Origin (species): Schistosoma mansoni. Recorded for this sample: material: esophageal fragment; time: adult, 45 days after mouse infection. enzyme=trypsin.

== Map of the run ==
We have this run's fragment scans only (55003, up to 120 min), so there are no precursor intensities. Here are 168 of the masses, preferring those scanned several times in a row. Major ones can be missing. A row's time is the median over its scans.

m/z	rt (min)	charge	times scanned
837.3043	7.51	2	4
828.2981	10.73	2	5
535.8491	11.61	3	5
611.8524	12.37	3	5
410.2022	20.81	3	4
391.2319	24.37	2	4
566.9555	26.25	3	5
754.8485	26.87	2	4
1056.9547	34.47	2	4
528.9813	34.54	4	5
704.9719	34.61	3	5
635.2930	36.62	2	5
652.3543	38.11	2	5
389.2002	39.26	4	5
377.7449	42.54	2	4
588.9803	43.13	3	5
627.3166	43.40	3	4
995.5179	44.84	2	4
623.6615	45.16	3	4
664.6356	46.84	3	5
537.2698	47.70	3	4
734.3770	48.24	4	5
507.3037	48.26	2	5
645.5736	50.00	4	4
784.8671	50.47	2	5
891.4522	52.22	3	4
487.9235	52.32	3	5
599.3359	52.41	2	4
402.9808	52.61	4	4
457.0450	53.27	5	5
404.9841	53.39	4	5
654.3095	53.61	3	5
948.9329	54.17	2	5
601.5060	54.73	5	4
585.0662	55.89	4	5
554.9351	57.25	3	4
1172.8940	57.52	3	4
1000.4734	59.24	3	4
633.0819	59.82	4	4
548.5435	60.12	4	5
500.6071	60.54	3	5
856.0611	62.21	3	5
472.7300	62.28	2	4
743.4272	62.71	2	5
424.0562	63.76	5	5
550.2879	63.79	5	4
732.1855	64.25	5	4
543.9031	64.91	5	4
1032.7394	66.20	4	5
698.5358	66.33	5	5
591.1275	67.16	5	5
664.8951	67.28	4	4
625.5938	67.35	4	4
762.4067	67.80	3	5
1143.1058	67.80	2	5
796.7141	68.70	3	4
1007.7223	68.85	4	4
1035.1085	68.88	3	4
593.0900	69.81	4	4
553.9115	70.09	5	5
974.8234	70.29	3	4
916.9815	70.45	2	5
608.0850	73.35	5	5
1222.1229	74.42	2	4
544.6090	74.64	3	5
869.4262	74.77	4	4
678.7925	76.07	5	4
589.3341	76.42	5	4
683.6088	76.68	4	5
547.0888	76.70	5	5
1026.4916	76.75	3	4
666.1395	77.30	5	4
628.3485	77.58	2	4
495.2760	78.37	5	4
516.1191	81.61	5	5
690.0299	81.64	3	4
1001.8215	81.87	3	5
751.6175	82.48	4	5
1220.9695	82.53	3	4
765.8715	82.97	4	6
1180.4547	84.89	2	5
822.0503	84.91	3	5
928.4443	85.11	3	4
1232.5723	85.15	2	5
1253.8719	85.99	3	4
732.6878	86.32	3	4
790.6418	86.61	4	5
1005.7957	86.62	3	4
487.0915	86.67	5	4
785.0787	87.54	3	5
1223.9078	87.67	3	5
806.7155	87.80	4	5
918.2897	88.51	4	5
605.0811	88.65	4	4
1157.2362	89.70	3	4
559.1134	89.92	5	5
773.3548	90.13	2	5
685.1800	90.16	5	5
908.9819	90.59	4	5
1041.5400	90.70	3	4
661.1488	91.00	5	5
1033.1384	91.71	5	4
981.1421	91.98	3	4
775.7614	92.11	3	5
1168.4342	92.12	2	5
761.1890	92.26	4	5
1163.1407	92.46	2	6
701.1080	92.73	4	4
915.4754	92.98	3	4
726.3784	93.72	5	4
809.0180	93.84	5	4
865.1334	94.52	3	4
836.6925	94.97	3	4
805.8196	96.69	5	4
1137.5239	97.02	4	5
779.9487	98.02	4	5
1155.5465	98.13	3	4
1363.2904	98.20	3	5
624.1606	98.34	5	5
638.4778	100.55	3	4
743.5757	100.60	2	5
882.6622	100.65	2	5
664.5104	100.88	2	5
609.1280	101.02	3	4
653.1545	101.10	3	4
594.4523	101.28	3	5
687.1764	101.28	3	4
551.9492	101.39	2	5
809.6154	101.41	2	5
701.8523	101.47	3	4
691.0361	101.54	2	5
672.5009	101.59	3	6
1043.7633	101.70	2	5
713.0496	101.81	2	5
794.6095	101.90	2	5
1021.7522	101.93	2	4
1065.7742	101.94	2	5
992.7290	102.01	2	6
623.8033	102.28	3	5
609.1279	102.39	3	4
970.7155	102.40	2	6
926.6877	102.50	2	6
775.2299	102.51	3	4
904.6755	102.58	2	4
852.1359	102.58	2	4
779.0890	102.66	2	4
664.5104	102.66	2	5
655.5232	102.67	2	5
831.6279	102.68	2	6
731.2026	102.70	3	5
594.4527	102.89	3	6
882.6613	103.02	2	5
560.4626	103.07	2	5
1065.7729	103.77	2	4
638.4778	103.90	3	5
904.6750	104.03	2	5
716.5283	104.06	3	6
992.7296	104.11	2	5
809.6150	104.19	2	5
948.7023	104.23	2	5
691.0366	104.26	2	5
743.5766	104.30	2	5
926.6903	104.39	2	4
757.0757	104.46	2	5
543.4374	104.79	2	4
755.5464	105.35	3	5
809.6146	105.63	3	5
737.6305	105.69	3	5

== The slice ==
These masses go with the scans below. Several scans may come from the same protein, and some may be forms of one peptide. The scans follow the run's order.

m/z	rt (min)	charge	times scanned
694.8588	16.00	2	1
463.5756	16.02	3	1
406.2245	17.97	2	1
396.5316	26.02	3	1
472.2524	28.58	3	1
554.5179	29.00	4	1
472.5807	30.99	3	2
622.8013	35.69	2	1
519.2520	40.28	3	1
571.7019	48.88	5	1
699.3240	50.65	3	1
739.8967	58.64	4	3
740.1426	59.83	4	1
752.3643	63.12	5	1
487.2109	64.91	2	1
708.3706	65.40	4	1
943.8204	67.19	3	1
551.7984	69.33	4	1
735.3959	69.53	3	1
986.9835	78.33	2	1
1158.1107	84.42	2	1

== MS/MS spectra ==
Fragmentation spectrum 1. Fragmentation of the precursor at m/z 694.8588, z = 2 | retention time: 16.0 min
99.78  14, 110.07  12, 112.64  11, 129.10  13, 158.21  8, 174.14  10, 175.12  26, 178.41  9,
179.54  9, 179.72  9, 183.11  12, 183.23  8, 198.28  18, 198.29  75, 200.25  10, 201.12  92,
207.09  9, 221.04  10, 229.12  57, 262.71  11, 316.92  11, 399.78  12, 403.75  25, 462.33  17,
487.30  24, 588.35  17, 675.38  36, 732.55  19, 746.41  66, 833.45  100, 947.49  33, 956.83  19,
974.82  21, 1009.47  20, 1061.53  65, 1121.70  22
Fragment matches:
ion	m/z
y1	175.12
y4	487.30
y5	588.35
y6	675.38
y7	746.41
y8	833.45
y9	947.49
y10	1061.53
b2	229.12
a2	201.12
Leading candidate: EVVNNSASTPSKR 99%
Source protein: dolichyl-P-Man:Man5GlcNAc2-PP-dolichol alpha-1,3-mannosyltransferase (A0A3Q0KPR0)

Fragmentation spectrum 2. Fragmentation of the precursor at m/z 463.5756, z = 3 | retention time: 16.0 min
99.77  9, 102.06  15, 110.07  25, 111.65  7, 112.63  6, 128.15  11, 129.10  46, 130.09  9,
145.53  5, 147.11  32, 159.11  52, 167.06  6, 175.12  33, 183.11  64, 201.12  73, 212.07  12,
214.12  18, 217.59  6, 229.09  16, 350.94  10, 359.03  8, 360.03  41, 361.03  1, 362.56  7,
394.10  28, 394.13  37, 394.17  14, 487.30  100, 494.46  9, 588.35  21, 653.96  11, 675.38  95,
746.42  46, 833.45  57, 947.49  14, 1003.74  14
The same neutral mass as scan 1, in a different charge state and at about the same time. Shared peaks include that scan's y1, y4, y5, y6, y7, y8 and y9.
Fragment matches:
ion	m/z
y1	175.12
y4	487.30
y5	588.35
y6	675.38
y7	746.42
y8	833.45
y9	947.49
a1	102.06
a2	201.12
internal VN	214.12
internal NN	229.09
Leading candidate: EVVNNSASTPSKR 99%
Source protein: dolichyl-P-Man:Man5GlcNAc2-PP-dolichol alpha-1,3-mannosyltransferase (A0A3Q0KPR0)

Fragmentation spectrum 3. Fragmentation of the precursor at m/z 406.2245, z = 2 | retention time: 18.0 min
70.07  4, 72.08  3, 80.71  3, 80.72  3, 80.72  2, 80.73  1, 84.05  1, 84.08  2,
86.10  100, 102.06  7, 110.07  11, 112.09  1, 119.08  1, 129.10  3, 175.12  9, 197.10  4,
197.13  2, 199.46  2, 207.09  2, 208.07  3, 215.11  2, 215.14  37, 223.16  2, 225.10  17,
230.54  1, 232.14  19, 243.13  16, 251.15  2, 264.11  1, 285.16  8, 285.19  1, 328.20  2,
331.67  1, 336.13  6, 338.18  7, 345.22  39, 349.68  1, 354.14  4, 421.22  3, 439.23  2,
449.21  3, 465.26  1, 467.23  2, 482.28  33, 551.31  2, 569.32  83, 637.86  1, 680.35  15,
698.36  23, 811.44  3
Fragment matches:
ion	m/z
y1	175.12
y2	232.14
y3	345.22
y4	482.28
y5	569.32
y5²⁺	285.16
y6	698.36
y6²⁺	349.68
b2	243.13
b4	467.23
y2-NH3	215.11
y3-NH3	328.20
y4-NH3	465.26
y5-H2O	551.31
y6-H2O	680.35
b4-H2O	449.21
a2	215.14
a4	439.23
precursor	811.44
internal SH-CO	197.10
internal SH-H2O	207.09
internal HI-CO	223.16
internal SH	225.10
internal HI	251.15
internal ESH-H2O	336.13
internal SHI	338.18
internal ESH	354.14
immonium E-H2O	84.05
immonium L/I	86.10
immonium E	102.06
immonium H	110.07
immonium R-NH3	112.09
Leading candidate: LESHIGR 99%
Source protein: Cysteine protease inhibitor (Cys, Q7YW72)

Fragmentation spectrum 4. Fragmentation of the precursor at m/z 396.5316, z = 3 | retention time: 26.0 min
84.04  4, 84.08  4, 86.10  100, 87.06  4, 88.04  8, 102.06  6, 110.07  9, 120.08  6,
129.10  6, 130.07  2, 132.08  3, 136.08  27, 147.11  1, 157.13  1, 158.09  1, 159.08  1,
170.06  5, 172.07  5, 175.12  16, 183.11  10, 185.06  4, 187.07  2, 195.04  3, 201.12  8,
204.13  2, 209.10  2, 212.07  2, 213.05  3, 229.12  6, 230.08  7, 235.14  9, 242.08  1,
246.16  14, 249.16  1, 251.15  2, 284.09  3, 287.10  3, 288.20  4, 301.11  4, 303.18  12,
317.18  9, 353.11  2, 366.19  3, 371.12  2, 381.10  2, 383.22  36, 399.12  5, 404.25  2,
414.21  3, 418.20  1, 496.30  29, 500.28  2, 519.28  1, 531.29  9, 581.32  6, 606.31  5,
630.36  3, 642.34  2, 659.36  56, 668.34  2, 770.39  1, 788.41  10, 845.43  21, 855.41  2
Fragment matches:
ion	m/z
y1	175.12
y2	246.16
y3	383.22
y4	496.30
y5	659.36
y6	788.41
y7	845.43
b2	229.12
y1-NH3	158.09
y3-NH3	366.19
y5-NH3	642.34
y6-H2O	770.39
y7-H2O²⁺	414.21
a2	201.12
internal GE-CO	159.08
internal NG	172.07
internal GE	187.07
internal HA	209.10
internal DN	230.08
internal IH	251.15
internal DNG	287.10
internal NGE	301.11
immonium E-H2O	84.04
immonium L/I	86.10
immonium N	87.06
immonium D	88.04
immonium E	102.06
immonium H	110.07
immonium Y	136.08
Leading candidate: LDNGEYIHAR 99%
Source protein: Cysteine protease inhibitor (Cys, Q7YW72)

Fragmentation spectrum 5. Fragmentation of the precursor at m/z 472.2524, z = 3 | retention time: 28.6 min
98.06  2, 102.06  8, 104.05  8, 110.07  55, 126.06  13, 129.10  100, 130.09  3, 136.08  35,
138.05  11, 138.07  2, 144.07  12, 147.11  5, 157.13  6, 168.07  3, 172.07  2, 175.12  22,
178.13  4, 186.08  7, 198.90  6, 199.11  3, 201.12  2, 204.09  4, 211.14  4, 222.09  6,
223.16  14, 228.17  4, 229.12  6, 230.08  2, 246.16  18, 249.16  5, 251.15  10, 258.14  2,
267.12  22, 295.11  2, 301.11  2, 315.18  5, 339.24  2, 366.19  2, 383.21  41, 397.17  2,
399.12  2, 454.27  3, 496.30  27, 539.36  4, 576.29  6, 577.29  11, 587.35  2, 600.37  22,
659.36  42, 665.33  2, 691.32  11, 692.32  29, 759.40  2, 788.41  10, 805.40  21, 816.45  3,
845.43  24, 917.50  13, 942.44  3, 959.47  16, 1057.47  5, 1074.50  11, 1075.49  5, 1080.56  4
Against scan 4, the neutral mass is about 227.16 Da heavier. The peaks in common include scan 4's y1, y2, y3, y4, y5, y6 and y7.
Fragment matches:
ion	m/z
y1	175.12
y2	246.16
y3	383.21
y4	496.30
y5	659.36
y6	788.41
y7	845.43
y8	959.47
y9	1074.50
b2	228.17
y3-NH3	366.19
y8-NH3	942.44
y9-NH3	1057.47
b2-NH3	211.14
b10-H2O²⁺	576.29
internal NG	172.07
internal LD-CO	201.12
internal IH-CO	223.16
internal LD	229.12
internal DN	230.08
internal IH	251.15
internal NGE	301.11
immonium E	102.06
immonium H	110.07
immonium Y	136.08
Leading candidate: VKLDNGEYIHAR 99%
Source protein: Cysteine protease inhibitor (Cys, Q7YW72)

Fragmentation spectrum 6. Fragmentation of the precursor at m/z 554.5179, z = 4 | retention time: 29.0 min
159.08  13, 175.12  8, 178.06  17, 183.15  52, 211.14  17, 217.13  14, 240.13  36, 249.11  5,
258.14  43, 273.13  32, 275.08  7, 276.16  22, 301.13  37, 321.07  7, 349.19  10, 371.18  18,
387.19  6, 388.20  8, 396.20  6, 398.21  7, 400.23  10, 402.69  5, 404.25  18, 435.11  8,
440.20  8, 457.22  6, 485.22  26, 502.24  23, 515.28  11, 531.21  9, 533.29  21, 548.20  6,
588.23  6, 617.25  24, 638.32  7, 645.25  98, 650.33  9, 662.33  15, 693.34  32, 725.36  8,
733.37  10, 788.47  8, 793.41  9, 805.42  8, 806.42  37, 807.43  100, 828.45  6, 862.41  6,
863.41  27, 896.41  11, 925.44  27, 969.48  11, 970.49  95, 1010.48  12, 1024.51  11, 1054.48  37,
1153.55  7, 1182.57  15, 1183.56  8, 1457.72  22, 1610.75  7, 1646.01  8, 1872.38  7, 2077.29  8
Fragment matches:
ion	m/z
y2	276.16
y3	404.25
y4	533.29
y5	662.33
y6	733.37
y11²⁺	650.33
y13	1457.72
b2	211.14
b3	371.18
b4	531.21
b5	588.23
b6	645.25
y2-H2O	258.14
y4-H2O	515.28
y15-H2O²⁺	805.42
a2	183.15
a6	617.25
internal C[Carbamidomethyl]GG	275.08
internal EEK	387.19
internal C[Carbamidomethyl]C[Carbamidomethyl]GG	435.11
Leading candidate: PLC[Carbamidomethyl]C[Carbamidomethyl]GGIGTPREPSAEEKEK 99%
Source protein: Cysteine protease inhibitor (Cys, Q7YW72)

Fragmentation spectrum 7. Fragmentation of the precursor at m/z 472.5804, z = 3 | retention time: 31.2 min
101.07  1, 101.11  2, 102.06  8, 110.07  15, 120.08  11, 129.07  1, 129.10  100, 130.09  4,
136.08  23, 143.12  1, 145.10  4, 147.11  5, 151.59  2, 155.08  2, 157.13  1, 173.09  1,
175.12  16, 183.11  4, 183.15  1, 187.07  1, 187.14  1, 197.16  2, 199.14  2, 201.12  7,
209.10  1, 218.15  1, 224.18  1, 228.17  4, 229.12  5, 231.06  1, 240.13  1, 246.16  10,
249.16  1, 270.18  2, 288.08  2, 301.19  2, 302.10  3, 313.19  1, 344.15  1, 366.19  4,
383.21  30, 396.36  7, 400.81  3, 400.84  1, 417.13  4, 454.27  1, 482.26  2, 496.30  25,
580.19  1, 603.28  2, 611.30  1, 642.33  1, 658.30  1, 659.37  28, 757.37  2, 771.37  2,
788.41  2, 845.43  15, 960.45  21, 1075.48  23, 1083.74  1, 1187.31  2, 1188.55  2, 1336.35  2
Compared with scan 5, the neutral mass is about 0.98 Da heavier. Recurring here: that scan's b2, y1, y2, y3, y4, y5, y6 and y7. Shifted by that mass: scan 5's y8 to 960.45, y9 to 1075.48.
Fragment matches:
ion	m/z
y1	175.12
y2	246.16
y3	383.21
y4	496.30
y5	659.37
y6	788.41
y7	845.43
y8	960.45
y9	1075.48
b2	228.17
b7	757.37
y3-NH3	366.19
y5-NH3	642.33
b6-NH3	611.30
internal GE	187.07
internal LD-CO	201.12
internal HA	209.10
internal LD	229.12
internal DN[Deamidated]	231.06
internal DN[Deamidated]G	288.08
internal N[Deamidated]GE	302.10
internal LDN[Deamidated]	344.15
internal DN[Deamidated]GE	417.13
immonium K	101.11
immonium E	102.06
immonium H	110.07
immonium Y	136.08
Leading candidate: VKLDN[Deamidated]GEYIHAR 98%
Source protein: Cysteine protease inhibitor (Cys, Q7YW72)

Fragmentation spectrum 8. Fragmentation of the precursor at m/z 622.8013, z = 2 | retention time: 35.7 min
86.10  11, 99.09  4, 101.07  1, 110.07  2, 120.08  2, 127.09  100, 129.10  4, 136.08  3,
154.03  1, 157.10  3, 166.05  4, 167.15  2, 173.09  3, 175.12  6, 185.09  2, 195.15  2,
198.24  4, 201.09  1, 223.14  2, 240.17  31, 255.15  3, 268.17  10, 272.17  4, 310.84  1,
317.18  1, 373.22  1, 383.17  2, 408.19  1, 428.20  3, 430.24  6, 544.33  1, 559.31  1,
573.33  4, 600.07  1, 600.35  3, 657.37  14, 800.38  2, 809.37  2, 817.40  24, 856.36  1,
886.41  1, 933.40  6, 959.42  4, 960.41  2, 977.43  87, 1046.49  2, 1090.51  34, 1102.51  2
Fragment matches:
ion	m/z
y1	175.12
y2	272.17
y3	373.22
y4	430.24
y6	600.35
y7	657.37
y8	817.40
y9	977.43
y10	1090.51
b2	268.17
b3	428.20
y2-NH3	255.15
y8-NH3	800.38
y9-H2O	959.42
y9-NH3	960.41
a1	127.09
a2	240.17
immonium L/I	86.10
Leading candidate: [Carbamidomethyl]-PLC[Carbamidomethyl]C[Carbamidomethyl]GGIGTPR 80%; else none of these 20%
Source protein: Cysteine protease inhibitor (Cys, Q7YW72), if the peptide is right

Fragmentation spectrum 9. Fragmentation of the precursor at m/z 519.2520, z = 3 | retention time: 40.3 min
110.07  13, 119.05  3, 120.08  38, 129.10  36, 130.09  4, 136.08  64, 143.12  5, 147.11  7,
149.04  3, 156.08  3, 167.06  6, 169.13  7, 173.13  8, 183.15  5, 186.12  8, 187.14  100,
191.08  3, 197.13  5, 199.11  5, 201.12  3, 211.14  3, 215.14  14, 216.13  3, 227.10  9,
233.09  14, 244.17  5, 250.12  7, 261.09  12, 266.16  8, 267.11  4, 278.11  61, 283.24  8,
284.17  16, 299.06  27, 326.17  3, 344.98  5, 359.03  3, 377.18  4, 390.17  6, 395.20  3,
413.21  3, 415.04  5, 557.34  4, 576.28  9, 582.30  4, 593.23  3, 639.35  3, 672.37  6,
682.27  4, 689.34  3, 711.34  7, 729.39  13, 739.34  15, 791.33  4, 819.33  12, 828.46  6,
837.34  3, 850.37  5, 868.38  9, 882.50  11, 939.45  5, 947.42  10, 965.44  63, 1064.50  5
Fragment matches:
ion	m/z
y1	147.11
y2	284.17
y3	413.21
y4	576.28
y5	739.34
y6	868.38
y7	965.44
y8	1064.50
b2	215.14
y1-H2O	129.10
y1-NH3	130.09
y2-H2O	266.16
y3-H2O	395.20
y6-H2O	850.37
y7-H2O	947.42
b2-H2O	197.13
a2	187.14
internal PE-CO	199.11
internal PE	227.10
internal YN-CO	250.12
internal EH	267.11
internal YN	278.11
internal VPE	326.17
internal YNV	377.18
internal PEY	390.17
internal YYEH	593.23
internal PEYYE	682.27
internal PEYYEH	819.33
immonium H	110.07
immonium Y	136.08
Leading candidate: TIYNVPEYYEHK 99%
Source protein: NADH dehydrogenase [ubiquinone] flavoprotein 3, mitochondrial (A0AA82N808)

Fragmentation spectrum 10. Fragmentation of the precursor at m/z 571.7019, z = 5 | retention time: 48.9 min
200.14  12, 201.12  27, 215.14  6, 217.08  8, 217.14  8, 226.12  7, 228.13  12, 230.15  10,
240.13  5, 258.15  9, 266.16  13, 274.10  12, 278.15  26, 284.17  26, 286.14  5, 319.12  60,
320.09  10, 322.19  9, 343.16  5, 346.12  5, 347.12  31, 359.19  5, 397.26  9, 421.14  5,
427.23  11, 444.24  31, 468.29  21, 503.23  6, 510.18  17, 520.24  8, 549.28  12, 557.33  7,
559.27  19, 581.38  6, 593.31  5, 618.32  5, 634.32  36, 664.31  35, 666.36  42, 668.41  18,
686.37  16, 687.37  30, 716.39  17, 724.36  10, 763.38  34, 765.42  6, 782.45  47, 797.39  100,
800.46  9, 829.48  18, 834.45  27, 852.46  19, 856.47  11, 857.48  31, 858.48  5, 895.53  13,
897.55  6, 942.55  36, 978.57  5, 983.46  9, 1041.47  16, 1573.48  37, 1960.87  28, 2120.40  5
Fragment matches:
ion	m/z
y2	284.17
y3	397.26
y4	468.29
y5	581.38
y6	668.41
y7	782.45
y8	895.53
b2	230.15
b3	359.19
b6	724.36
b7	852.46
y2-H2O	266.16
y7-NH3	765.42
y9-CH4SO	978.57
b7-H2O	834.45
internal AGV	228.13
internal GVT-H2O	240.13
internal GVT	258.15
internal TGD	274.10
internal GDM[Oxidation]	320.09
internal ALH	322.19
internal TGDM[Oxidation]	421.14
Leading candidate: TKEEVHKELFAAGVTGDM[Oxidation]LNSLALHK 90%
Source protein: Glucose-6-phosphate isomerase (G4VPH5)

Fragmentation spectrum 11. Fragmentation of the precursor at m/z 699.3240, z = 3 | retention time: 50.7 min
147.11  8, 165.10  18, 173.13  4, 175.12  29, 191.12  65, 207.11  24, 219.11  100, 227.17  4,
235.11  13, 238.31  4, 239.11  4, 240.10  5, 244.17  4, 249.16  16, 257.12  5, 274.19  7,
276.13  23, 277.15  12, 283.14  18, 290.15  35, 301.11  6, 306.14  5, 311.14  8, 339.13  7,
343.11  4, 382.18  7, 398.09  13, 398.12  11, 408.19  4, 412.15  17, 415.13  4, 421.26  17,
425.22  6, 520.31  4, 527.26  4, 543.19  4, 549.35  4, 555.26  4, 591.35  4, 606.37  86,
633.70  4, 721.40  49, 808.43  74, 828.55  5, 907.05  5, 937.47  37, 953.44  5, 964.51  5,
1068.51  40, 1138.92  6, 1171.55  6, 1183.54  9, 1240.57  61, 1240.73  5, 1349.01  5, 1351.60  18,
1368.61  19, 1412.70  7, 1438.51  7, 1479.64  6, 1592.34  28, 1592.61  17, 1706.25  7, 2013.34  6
Fragment matches:
ion	m/z
y1	175.12
y2	274.19
y3	421.26
y4	549.35
y5	606.37
y6	721.40
y7	808.43
y8	937.47
y9	1068.51
y10	1183.54
y11	1240.57
y12	1368.61
b2	219.11
b3	290.15
y12-NH3	1351.60
y13-NH3	1479.64
a2	191.12
internal AY-CO	207.11
internal AY	235.11
internal QQ	257.12
internal FQ	276.13
internal YF-CO	283.14
internal QGD	301.11
internal AAY	306.14
internal YF	311.14
internal AYF	382.18
Leading candidate: FAAYFQQGDMESN[Deamidated]GKFVR 99%
Source protein: Glucose-6-phosphate isomerase (G4VPH5)

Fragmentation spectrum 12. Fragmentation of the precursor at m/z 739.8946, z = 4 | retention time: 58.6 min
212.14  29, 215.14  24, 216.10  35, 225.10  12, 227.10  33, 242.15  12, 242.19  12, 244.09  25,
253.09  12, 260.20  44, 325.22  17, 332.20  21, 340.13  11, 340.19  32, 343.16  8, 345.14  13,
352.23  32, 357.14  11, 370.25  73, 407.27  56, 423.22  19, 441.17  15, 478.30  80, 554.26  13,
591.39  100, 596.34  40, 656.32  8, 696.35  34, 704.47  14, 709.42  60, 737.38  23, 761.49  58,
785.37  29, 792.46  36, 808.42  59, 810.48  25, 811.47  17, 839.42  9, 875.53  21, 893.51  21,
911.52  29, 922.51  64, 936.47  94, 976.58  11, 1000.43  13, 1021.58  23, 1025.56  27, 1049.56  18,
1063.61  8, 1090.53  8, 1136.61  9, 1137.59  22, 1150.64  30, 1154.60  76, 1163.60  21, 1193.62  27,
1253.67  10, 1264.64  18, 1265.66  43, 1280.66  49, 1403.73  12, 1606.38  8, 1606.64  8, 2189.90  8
Fragment matches:
ion	m/z
y2	260.20
y3	407.27
y4	478.30
y5	591.39
y6	704.47
y7	761.49
y8	875.53
y9	976.58
y10	1063.61
y11	1150.64
y12	1265.66
b2	242.19
b3	370.25
b5	596.34
b6	709.42
b8	911.52
b9	1025.56
b10	1154.60
b11	1253.67
b3-H2O	352.23
b7-H2O	792.46
b8-H2O	893.51
b10-H2O	1136.61
b10-NH3	1137.59
internal LT	215.14
internal TN	216.10
internal SH	225.10
internal PE	227.10
internal IQ	242.15
internal NE	244.09
internal HD	253.09
internal IAF	332.20
internal SHD	340.13
internal PEL	340.19
internal NEV	343.16
internal TNE	345.14
internal TSHD	441.17
internal PELTTN	656.32
Leading candidate: KIQPELTTNEVITSHDSSTNGLIAFIK 99%
Source protein: Glucose-6-phosphate isomerase (G4VPH5)

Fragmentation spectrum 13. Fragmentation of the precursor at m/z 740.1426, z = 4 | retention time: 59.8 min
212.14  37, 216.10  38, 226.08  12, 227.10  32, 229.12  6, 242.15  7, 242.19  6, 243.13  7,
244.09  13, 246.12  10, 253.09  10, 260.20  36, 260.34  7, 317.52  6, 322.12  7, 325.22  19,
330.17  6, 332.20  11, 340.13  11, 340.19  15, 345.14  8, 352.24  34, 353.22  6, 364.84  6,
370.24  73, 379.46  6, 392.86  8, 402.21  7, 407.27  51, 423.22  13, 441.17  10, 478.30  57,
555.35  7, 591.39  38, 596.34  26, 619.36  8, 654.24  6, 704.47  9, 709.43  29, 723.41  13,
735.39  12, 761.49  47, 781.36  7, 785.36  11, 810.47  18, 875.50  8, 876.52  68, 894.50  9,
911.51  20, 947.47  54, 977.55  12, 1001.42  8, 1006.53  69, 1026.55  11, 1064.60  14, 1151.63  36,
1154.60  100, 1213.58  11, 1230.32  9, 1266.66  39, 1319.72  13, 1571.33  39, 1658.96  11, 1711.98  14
Relative to scan 12, this peptide measures about 0.99 Da heavier. Recurring here: that scan's b8, b10, y2, y3, y4, y5, y6 and y7. Shifted by that mass: that scan's y8 to 876.52, y10 to 1064.60, y11 to 1151.63, y12 to 1266.66.
Fragment matches:
ion	m/z
y2	260.20
y3	407.27
y4	478.30
y5	591.39
y6	704.47
y7	761.49
y8	876.52
y10	1064.60
y11	1151.63
y12	1266.66
b2	242.19
b3	370.24
b5	596.34
b6	709.43
b7	810.47
b8	911.51
b10	1154.60
b17²⁺	947.47
b3-H2O	352.24
b3-NH3	353.22
b8-NH3	894.50
internal TN	216.10
internal NE-H2O	226.08
internal PE	227.10
internal EV	229.12
internal IQ	242.15
internal EL	243.13
internal NE	244.09
internal HD	253.09
internal SHD-H2O	322.12
internal IAF	332.20
internal SHD	340.13
internal PEL	340.19
internal TNE	345.14
internal TSHD	441.17
Leading candidate: KIQPELTTNEVITSHDSSTN[Deamidated]GLIAFIK 99%
Source protein: Glucose-6-phosphate isomerase (G4VPH5)

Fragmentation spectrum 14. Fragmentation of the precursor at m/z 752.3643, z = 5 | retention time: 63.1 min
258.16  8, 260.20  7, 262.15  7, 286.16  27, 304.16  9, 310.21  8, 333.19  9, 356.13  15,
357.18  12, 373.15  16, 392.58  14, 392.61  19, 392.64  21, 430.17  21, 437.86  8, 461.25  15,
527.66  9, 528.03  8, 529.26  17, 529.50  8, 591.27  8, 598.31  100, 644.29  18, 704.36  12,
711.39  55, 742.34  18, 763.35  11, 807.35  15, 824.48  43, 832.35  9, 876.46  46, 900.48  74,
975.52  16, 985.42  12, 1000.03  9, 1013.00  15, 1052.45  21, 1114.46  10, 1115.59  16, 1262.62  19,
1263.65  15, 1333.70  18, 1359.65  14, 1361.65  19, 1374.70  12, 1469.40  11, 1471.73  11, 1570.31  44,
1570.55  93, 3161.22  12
Fragment matches:
ion	m/z
y3	333.19
y4	461.25
y5	598.31
y6	711.39
y7	824.48
y9	1115.59
y11	1333.70
y18²⁺	1013.00
b5	529.26
b6	644.29
b7	807.35
b10	1052.45
b13	1361.65
y2-H2O	258.16
internal PIV	310.21
internal WGE	373.15
Leading candidate: DGKEVDYSTGPIVWGEPGTNGQHAFYQLIHQGTR 90%
Source protein: Glucose-6-phosphate isomerase (G4VPH5)

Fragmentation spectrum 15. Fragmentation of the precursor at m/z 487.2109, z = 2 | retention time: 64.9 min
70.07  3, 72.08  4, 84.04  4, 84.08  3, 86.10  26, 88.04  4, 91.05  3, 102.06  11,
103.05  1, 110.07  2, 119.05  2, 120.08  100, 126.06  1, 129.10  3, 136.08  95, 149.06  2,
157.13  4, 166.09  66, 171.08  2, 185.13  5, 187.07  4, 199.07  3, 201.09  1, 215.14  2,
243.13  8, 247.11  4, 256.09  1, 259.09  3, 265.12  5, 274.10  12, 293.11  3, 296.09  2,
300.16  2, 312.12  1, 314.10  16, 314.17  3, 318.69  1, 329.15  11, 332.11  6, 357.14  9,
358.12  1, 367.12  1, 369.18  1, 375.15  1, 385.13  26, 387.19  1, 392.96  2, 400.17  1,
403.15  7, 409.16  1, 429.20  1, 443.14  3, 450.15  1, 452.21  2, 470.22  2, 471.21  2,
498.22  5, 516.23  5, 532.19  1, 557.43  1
Fragment matches:
ion	m/z
y1	166.09
y2	329.15
b3	332.11
b4	403.15
b5	516.23
b2-H2O	199.07
b3-H2O	314.10
b4-H2O	385.13
b5-H2O	498.22
a1	102.06
a4	375.15
internal AL-CO	157.13
internal AL	185.13
internal DA	187.07
internal LE-CO	215.14
internal LE	243.13
internal SDA-H2O	256.09
internal EY-CO	265.12
internal SDA	274.10
internal EY	293.11
internal DAL	300.16
internal ALE	314.17
internal SDAL	387.19
internal DALE	429.20
immonium E-H2O	84.04
immonium L/I	86.10
immonium D	88.04
immonium F	120.08
immonium Y	136.08
Leading candidate: ESDALEYF 99%
Source protein: Cysteine protease inhibitor (Cys, Q7YW72)

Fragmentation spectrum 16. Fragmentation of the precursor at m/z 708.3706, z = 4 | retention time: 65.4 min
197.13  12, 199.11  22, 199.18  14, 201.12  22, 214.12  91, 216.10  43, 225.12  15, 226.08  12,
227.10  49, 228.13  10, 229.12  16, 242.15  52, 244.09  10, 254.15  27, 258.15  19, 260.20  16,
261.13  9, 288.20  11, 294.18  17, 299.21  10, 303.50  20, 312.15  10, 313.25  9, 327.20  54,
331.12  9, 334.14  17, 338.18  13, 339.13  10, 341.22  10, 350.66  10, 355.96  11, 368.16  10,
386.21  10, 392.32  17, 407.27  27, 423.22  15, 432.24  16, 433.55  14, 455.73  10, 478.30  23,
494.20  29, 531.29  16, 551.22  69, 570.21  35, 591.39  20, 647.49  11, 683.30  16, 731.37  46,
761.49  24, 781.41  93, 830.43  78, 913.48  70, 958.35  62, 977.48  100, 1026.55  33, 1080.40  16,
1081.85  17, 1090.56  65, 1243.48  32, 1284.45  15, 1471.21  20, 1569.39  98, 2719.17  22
Fragment matches:
ion	m/z
y2	260.20
y3	407.27
y4	478.30
y5	591.39
y7	761.49
b2	242.15
b18²⁺	977.48
b2-NH3	225.12
Leading candidate: IQPELTTNEVITSHDSSTN[Deamidated]GLIAFIK isolated at M+1 70%; else IQPELTTN[Deamidated]EVITSHDSSTNGLIAFIK isolated at M+1 10%; else none of these 20%
Source protein: Glucose-6-phosphate isomerase (G4VPH5)

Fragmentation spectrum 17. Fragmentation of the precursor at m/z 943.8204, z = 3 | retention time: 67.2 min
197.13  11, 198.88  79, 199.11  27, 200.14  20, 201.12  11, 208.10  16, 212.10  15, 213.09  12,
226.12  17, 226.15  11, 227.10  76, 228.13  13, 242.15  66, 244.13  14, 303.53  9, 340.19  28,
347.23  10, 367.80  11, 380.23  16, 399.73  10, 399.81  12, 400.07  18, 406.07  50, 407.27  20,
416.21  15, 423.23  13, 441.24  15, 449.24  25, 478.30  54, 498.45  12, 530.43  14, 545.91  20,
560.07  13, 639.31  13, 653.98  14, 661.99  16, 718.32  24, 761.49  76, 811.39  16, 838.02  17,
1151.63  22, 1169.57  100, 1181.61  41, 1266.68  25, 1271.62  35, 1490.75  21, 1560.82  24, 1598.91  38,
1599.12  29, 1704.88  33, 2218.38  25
Relative to scan 13, this peptide measures about 128.10 Da lighter. Recurring here: scan 13's y3, y4, y7 and y11. Shifted by that mass: that scan's b3 to 242.15 (b2 here).
Fragment matches:
ion	m/z
y3	407.27
y4	478.30
y7	761.49
y11	1151.63
y14	1490.75
y16	1704.88
y22²⁺	1181.61
b2	242.15
internal PEL	340.19
internal PELT	441.24
Leading candidate: IQPELTTNEVITSHDSSTN[Deamidated]GLIAFIK 85%; else none of these 15%
Source protein: Glucose-6-phosphate isomerase (G4VPH5)

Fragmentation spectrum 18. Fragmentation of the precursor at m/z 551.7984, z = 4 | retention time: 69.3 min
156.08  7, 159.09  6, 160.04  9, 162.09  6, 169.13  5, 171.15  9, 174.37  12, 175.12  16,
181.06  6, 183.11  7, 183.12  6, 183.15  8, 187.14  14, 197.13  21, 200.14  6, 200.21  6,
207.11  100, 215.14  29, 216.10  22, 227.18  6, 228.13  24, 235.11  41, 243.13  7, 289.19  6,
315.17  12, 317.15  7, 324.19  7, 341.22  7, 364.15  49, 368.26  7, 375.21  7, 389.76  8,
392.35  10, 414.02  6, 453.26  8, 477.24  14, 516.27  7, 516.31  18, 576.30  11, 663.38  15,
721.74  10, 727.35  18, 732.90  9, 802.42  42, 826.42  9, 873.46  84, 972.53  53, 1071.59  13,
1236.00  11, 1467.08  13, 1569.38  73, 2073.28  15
Fragment matches:
ion	m/z
y3²⁺	197.13
y7	802.42
y8	873.46
y9	972.53
y10	1071.59
b2	235.11
b3	364.15
b4	477.24
b5	576.30
a2	207.11
internal IT-CO	187.14
internal VQ-CO	200.14
internal IT	215.14
internal SQ	216.10
internal VQ	228.13
internal EI	243.13
internal SQV	315.17
internal TSQ	317.15
internal IVQ	341.22
Leading candidate: SFEIVQITSQVVAGTNHFVK 90%
Source protein: Cysteine protease inhibitor (Cys, Q7YW72)

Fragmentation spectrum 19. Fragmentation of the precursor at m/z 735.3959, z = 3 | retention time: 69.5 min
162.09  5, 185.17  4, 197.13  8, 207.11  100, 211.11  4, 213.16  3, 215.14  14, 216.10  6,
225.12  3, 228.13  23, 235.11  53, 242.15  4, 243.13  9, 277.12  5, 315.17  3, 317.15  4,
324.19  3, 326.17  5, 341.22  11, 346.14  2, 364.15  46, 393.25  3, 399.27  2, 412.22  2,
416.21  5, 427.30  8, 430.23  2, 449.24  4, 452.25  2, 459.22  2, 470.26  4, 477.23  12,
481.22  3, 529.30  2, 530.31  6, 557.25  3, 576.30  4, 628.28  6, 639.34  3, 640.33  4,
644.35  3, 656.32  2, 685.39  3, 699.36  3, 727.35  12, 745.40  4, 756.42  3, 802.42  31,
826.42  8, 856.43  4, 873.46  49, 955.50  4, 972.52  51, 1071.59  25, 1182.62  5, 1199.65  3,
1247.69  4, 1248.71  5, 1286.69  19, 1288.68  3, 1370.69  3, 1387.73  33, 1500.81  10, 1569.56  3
Same neutral mass as scan 18, in a different charge state and at about the same time. Shared peaks include that scan's b3, b4, b5, y3²⁺, y7, y8, y9 and y10.
Fragment matches:
ion	m/z
y3	393.25
y3²⁺	197.13
y4	530.31
y5	644.35
y6	745.40
y7	802.42
y8	873.46
y9	972.52
y10	1071.59
y11	1199.65
y12	1286.69
y13	1387.73
y14	1500.81
b2	235.11
b3	364.15
b4	477.23
b5	576.30
y8-NH3	856.43
y9-NH3	955.50
y11-NH3	1182.62
y13-NH3	1370.69
b3-H2O	346.14
b4-H2O	459.22
a2	207.11
a4	449.24
internal IV-CO	185.17
internal IV	213.16
internal IT	215.14
internal SQ	216.10
internal EI-H2O	225.12
internal VQ	228.13
internal QI	242.15
internal EI	243.13
internal FE	277.12
internal SQV	315.17
internal TSQ	317.15
internal IVQ	341.22
internal TSQV	416.21
internal QITS	430.23
internal EIVQ	470.26
Leading candidate: SFEIVQITSQVVAGTNHFVK 99%
Source protein: Cysteine protease inhibitor (Cys, Q7YW72)

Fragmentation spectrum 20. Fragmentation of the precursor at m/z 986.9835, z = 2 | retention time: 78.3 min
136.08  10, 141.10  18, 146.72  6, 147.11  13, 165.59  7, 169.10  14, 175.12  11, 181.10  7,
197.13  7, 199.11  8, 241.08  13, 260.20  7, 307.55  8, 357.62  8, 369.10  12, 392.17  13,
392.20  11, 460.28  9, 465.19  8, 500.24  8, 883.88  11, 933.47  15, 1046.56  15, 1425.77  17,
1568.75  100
Fragment matches:
ion	m/z
y1	147.11
y2	260.20
y4	460.28
y8	933.47
y9	1046.56
b2	169.10
a2	141.10
Leading candidate: APTEEEGNVIDNLMEALK 90%
Source protein: Formin-homology protein SmDia (SmDia, C0MP97)

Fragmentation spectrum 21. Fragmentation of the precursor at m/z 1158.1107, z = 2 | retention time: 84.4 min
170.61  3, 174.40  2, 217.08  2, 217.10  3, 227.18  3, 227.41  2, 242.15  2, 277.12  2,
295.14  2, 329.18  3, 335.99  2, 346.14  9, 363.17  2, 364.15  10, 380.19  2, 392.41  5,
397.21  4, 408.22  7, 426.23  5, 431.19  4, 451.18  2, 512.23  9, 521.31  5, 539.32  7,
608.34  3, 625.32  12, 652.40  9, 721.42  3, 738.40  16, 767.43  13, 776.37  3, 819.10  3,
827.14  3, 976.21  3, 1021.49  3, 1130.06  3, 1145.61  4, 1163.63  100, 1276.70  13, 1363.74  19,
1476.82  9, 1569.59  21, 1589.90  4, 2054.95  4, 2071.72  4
Fragment matches:
ion	m/z
y3	397.21
y4	512.23
y5	625.32
y6	738.40
y11	1163.63
y12	1276.70
y13	1363.74
y14	1476.82
y15	1589.90
b3	364.15
y11-H2O	1145.61
b2-H2O	217.10
b3-H2O	346.14
b9-H2O	1021.49
internal SE	217.08
internal IL	227.18
internal QI	242.15
internal EF	277.12
internal SQI	329.18
internal FSQ	363.17
internal PGGTI	426.23
internal SEFS	451.18
internal PGGTIL	539.32
Leading candidate: FSEFSQILSLPGGTILLDYSK 99%
Source protein: Glucose-6-phosphate isomerase (G4VPH5)

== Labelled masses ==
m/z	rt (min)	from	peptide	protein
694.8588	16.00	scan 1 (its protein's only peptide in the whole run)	EVVNNSASTPSKR	dolichyl-P-Man:Man5GlcNAc2-PP-dolichol alpha-1,3-mannosyltransferase (A0A3Q0KPR0) (rests on one peptide)
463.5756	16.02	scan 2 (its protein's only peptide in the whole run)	EVVNNSASTPSKR	dolichyl-P-Man:Man5GlcNAc2-PP-dolichol alpha-1,3-mannosyltransferase (A0A3Q0KPR0) (rests on one peptide)
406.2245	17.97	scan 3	LESHIGR	Cys
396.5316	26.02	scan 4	LDNGEYIHAR	Cys
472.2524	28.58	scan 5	VKLDNGEYIHAR	Cys
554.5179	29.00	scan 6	PLC[Carbamidomethyl]C[Carbamidomethyl]GGIGTPREPSAEEKEK	Cys
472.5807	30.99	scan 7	VKLDN[Deamidated]GEYIHAR	Cys
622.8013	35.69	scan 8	[Carbamidomethyl]-PLC[Carbamidomethyl]C[Carbamidomethyl]GGIGTPR (uncertain)	Cys, if the peptide is right
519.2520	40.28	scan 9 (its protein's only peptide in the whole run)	TIYNVPEYYEHK	NADH dehydrogenase [ubiquinone] flavoprotein 3, mitochondrial (A0AA82N808) (rests on one peptide)
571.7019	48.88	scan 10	TKEEVHKELFAAGVTGDM[Oxidation]LNSLALHK	Glucose-6-phosphate isomerase (G4VPH5)
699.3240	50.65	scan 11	FAAYFQQGDMESN[Deamidated]GKFVR	Glucose-6-phosphate isomerase (G4VPH5)
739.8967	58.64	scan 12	KIQPELTTNEVITSHDSSTNGLIAFIK	Glucose-6-phosphate isomerase (G4VPH5)
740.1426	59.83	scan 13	KIQPELTTNEVITSHDSSTN[Deamidated]GLIAFIK	Glucose-6-phosphate isomerase (G4VPH5)
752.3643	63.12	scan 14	DGKEVDYSTGPIVWGEPGTNGQHAFYQLIHQGTR	Glucose-6-phosphate isomerase (G4VPH5)
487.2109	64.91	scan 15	ESDALEYF	Cys
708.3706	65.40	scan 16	IQPELTTNEVITSHDSSTN[Deamidated]GLIAFIK isolated at M+1 (uncertain)	Glucose-6-phosphate isomerase (G4VPH5)
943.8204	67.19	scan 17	IQPELTTNEVITSHDSSTN[Deamidated]GLIAFIK	Glucose-6-phosphate isomerase (G4VPH5)
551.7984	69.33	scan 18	SFEIVQITSQVVAGTNHFVK	Cys
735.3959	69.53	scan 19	SFEIVQITSQVVAGTNHFVK	Cys
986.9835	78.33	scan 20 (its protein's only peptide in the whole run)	APTEEEGNVIDNLMEALK	SmDia (rests on one peptide)
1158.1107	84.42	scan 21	FSEFSQILSLPGGTILLDYSK	Glucose-6-phosphate isomerase (G4VPH5)

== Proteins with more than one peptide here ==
- Scans 3, 4, 5, 6, 7, 15, 18 and 19: 6 peptides of Cysteine protease inhibitor (Cys, Q7YW72). These scans cover residues 2-21, 30-36, 40-71 and 94-101 of its 101 residues. Scan 8 may belong here too.
- Scans 10, 11, 12, 13, 14, 16, 17 and 21: 6 peptides of Glucose-6-phosphate isomerase (G4VPH5). These scans cover residues 29-49, 339-356, 358-391, 432-457 and 515-541 of its 545 residues.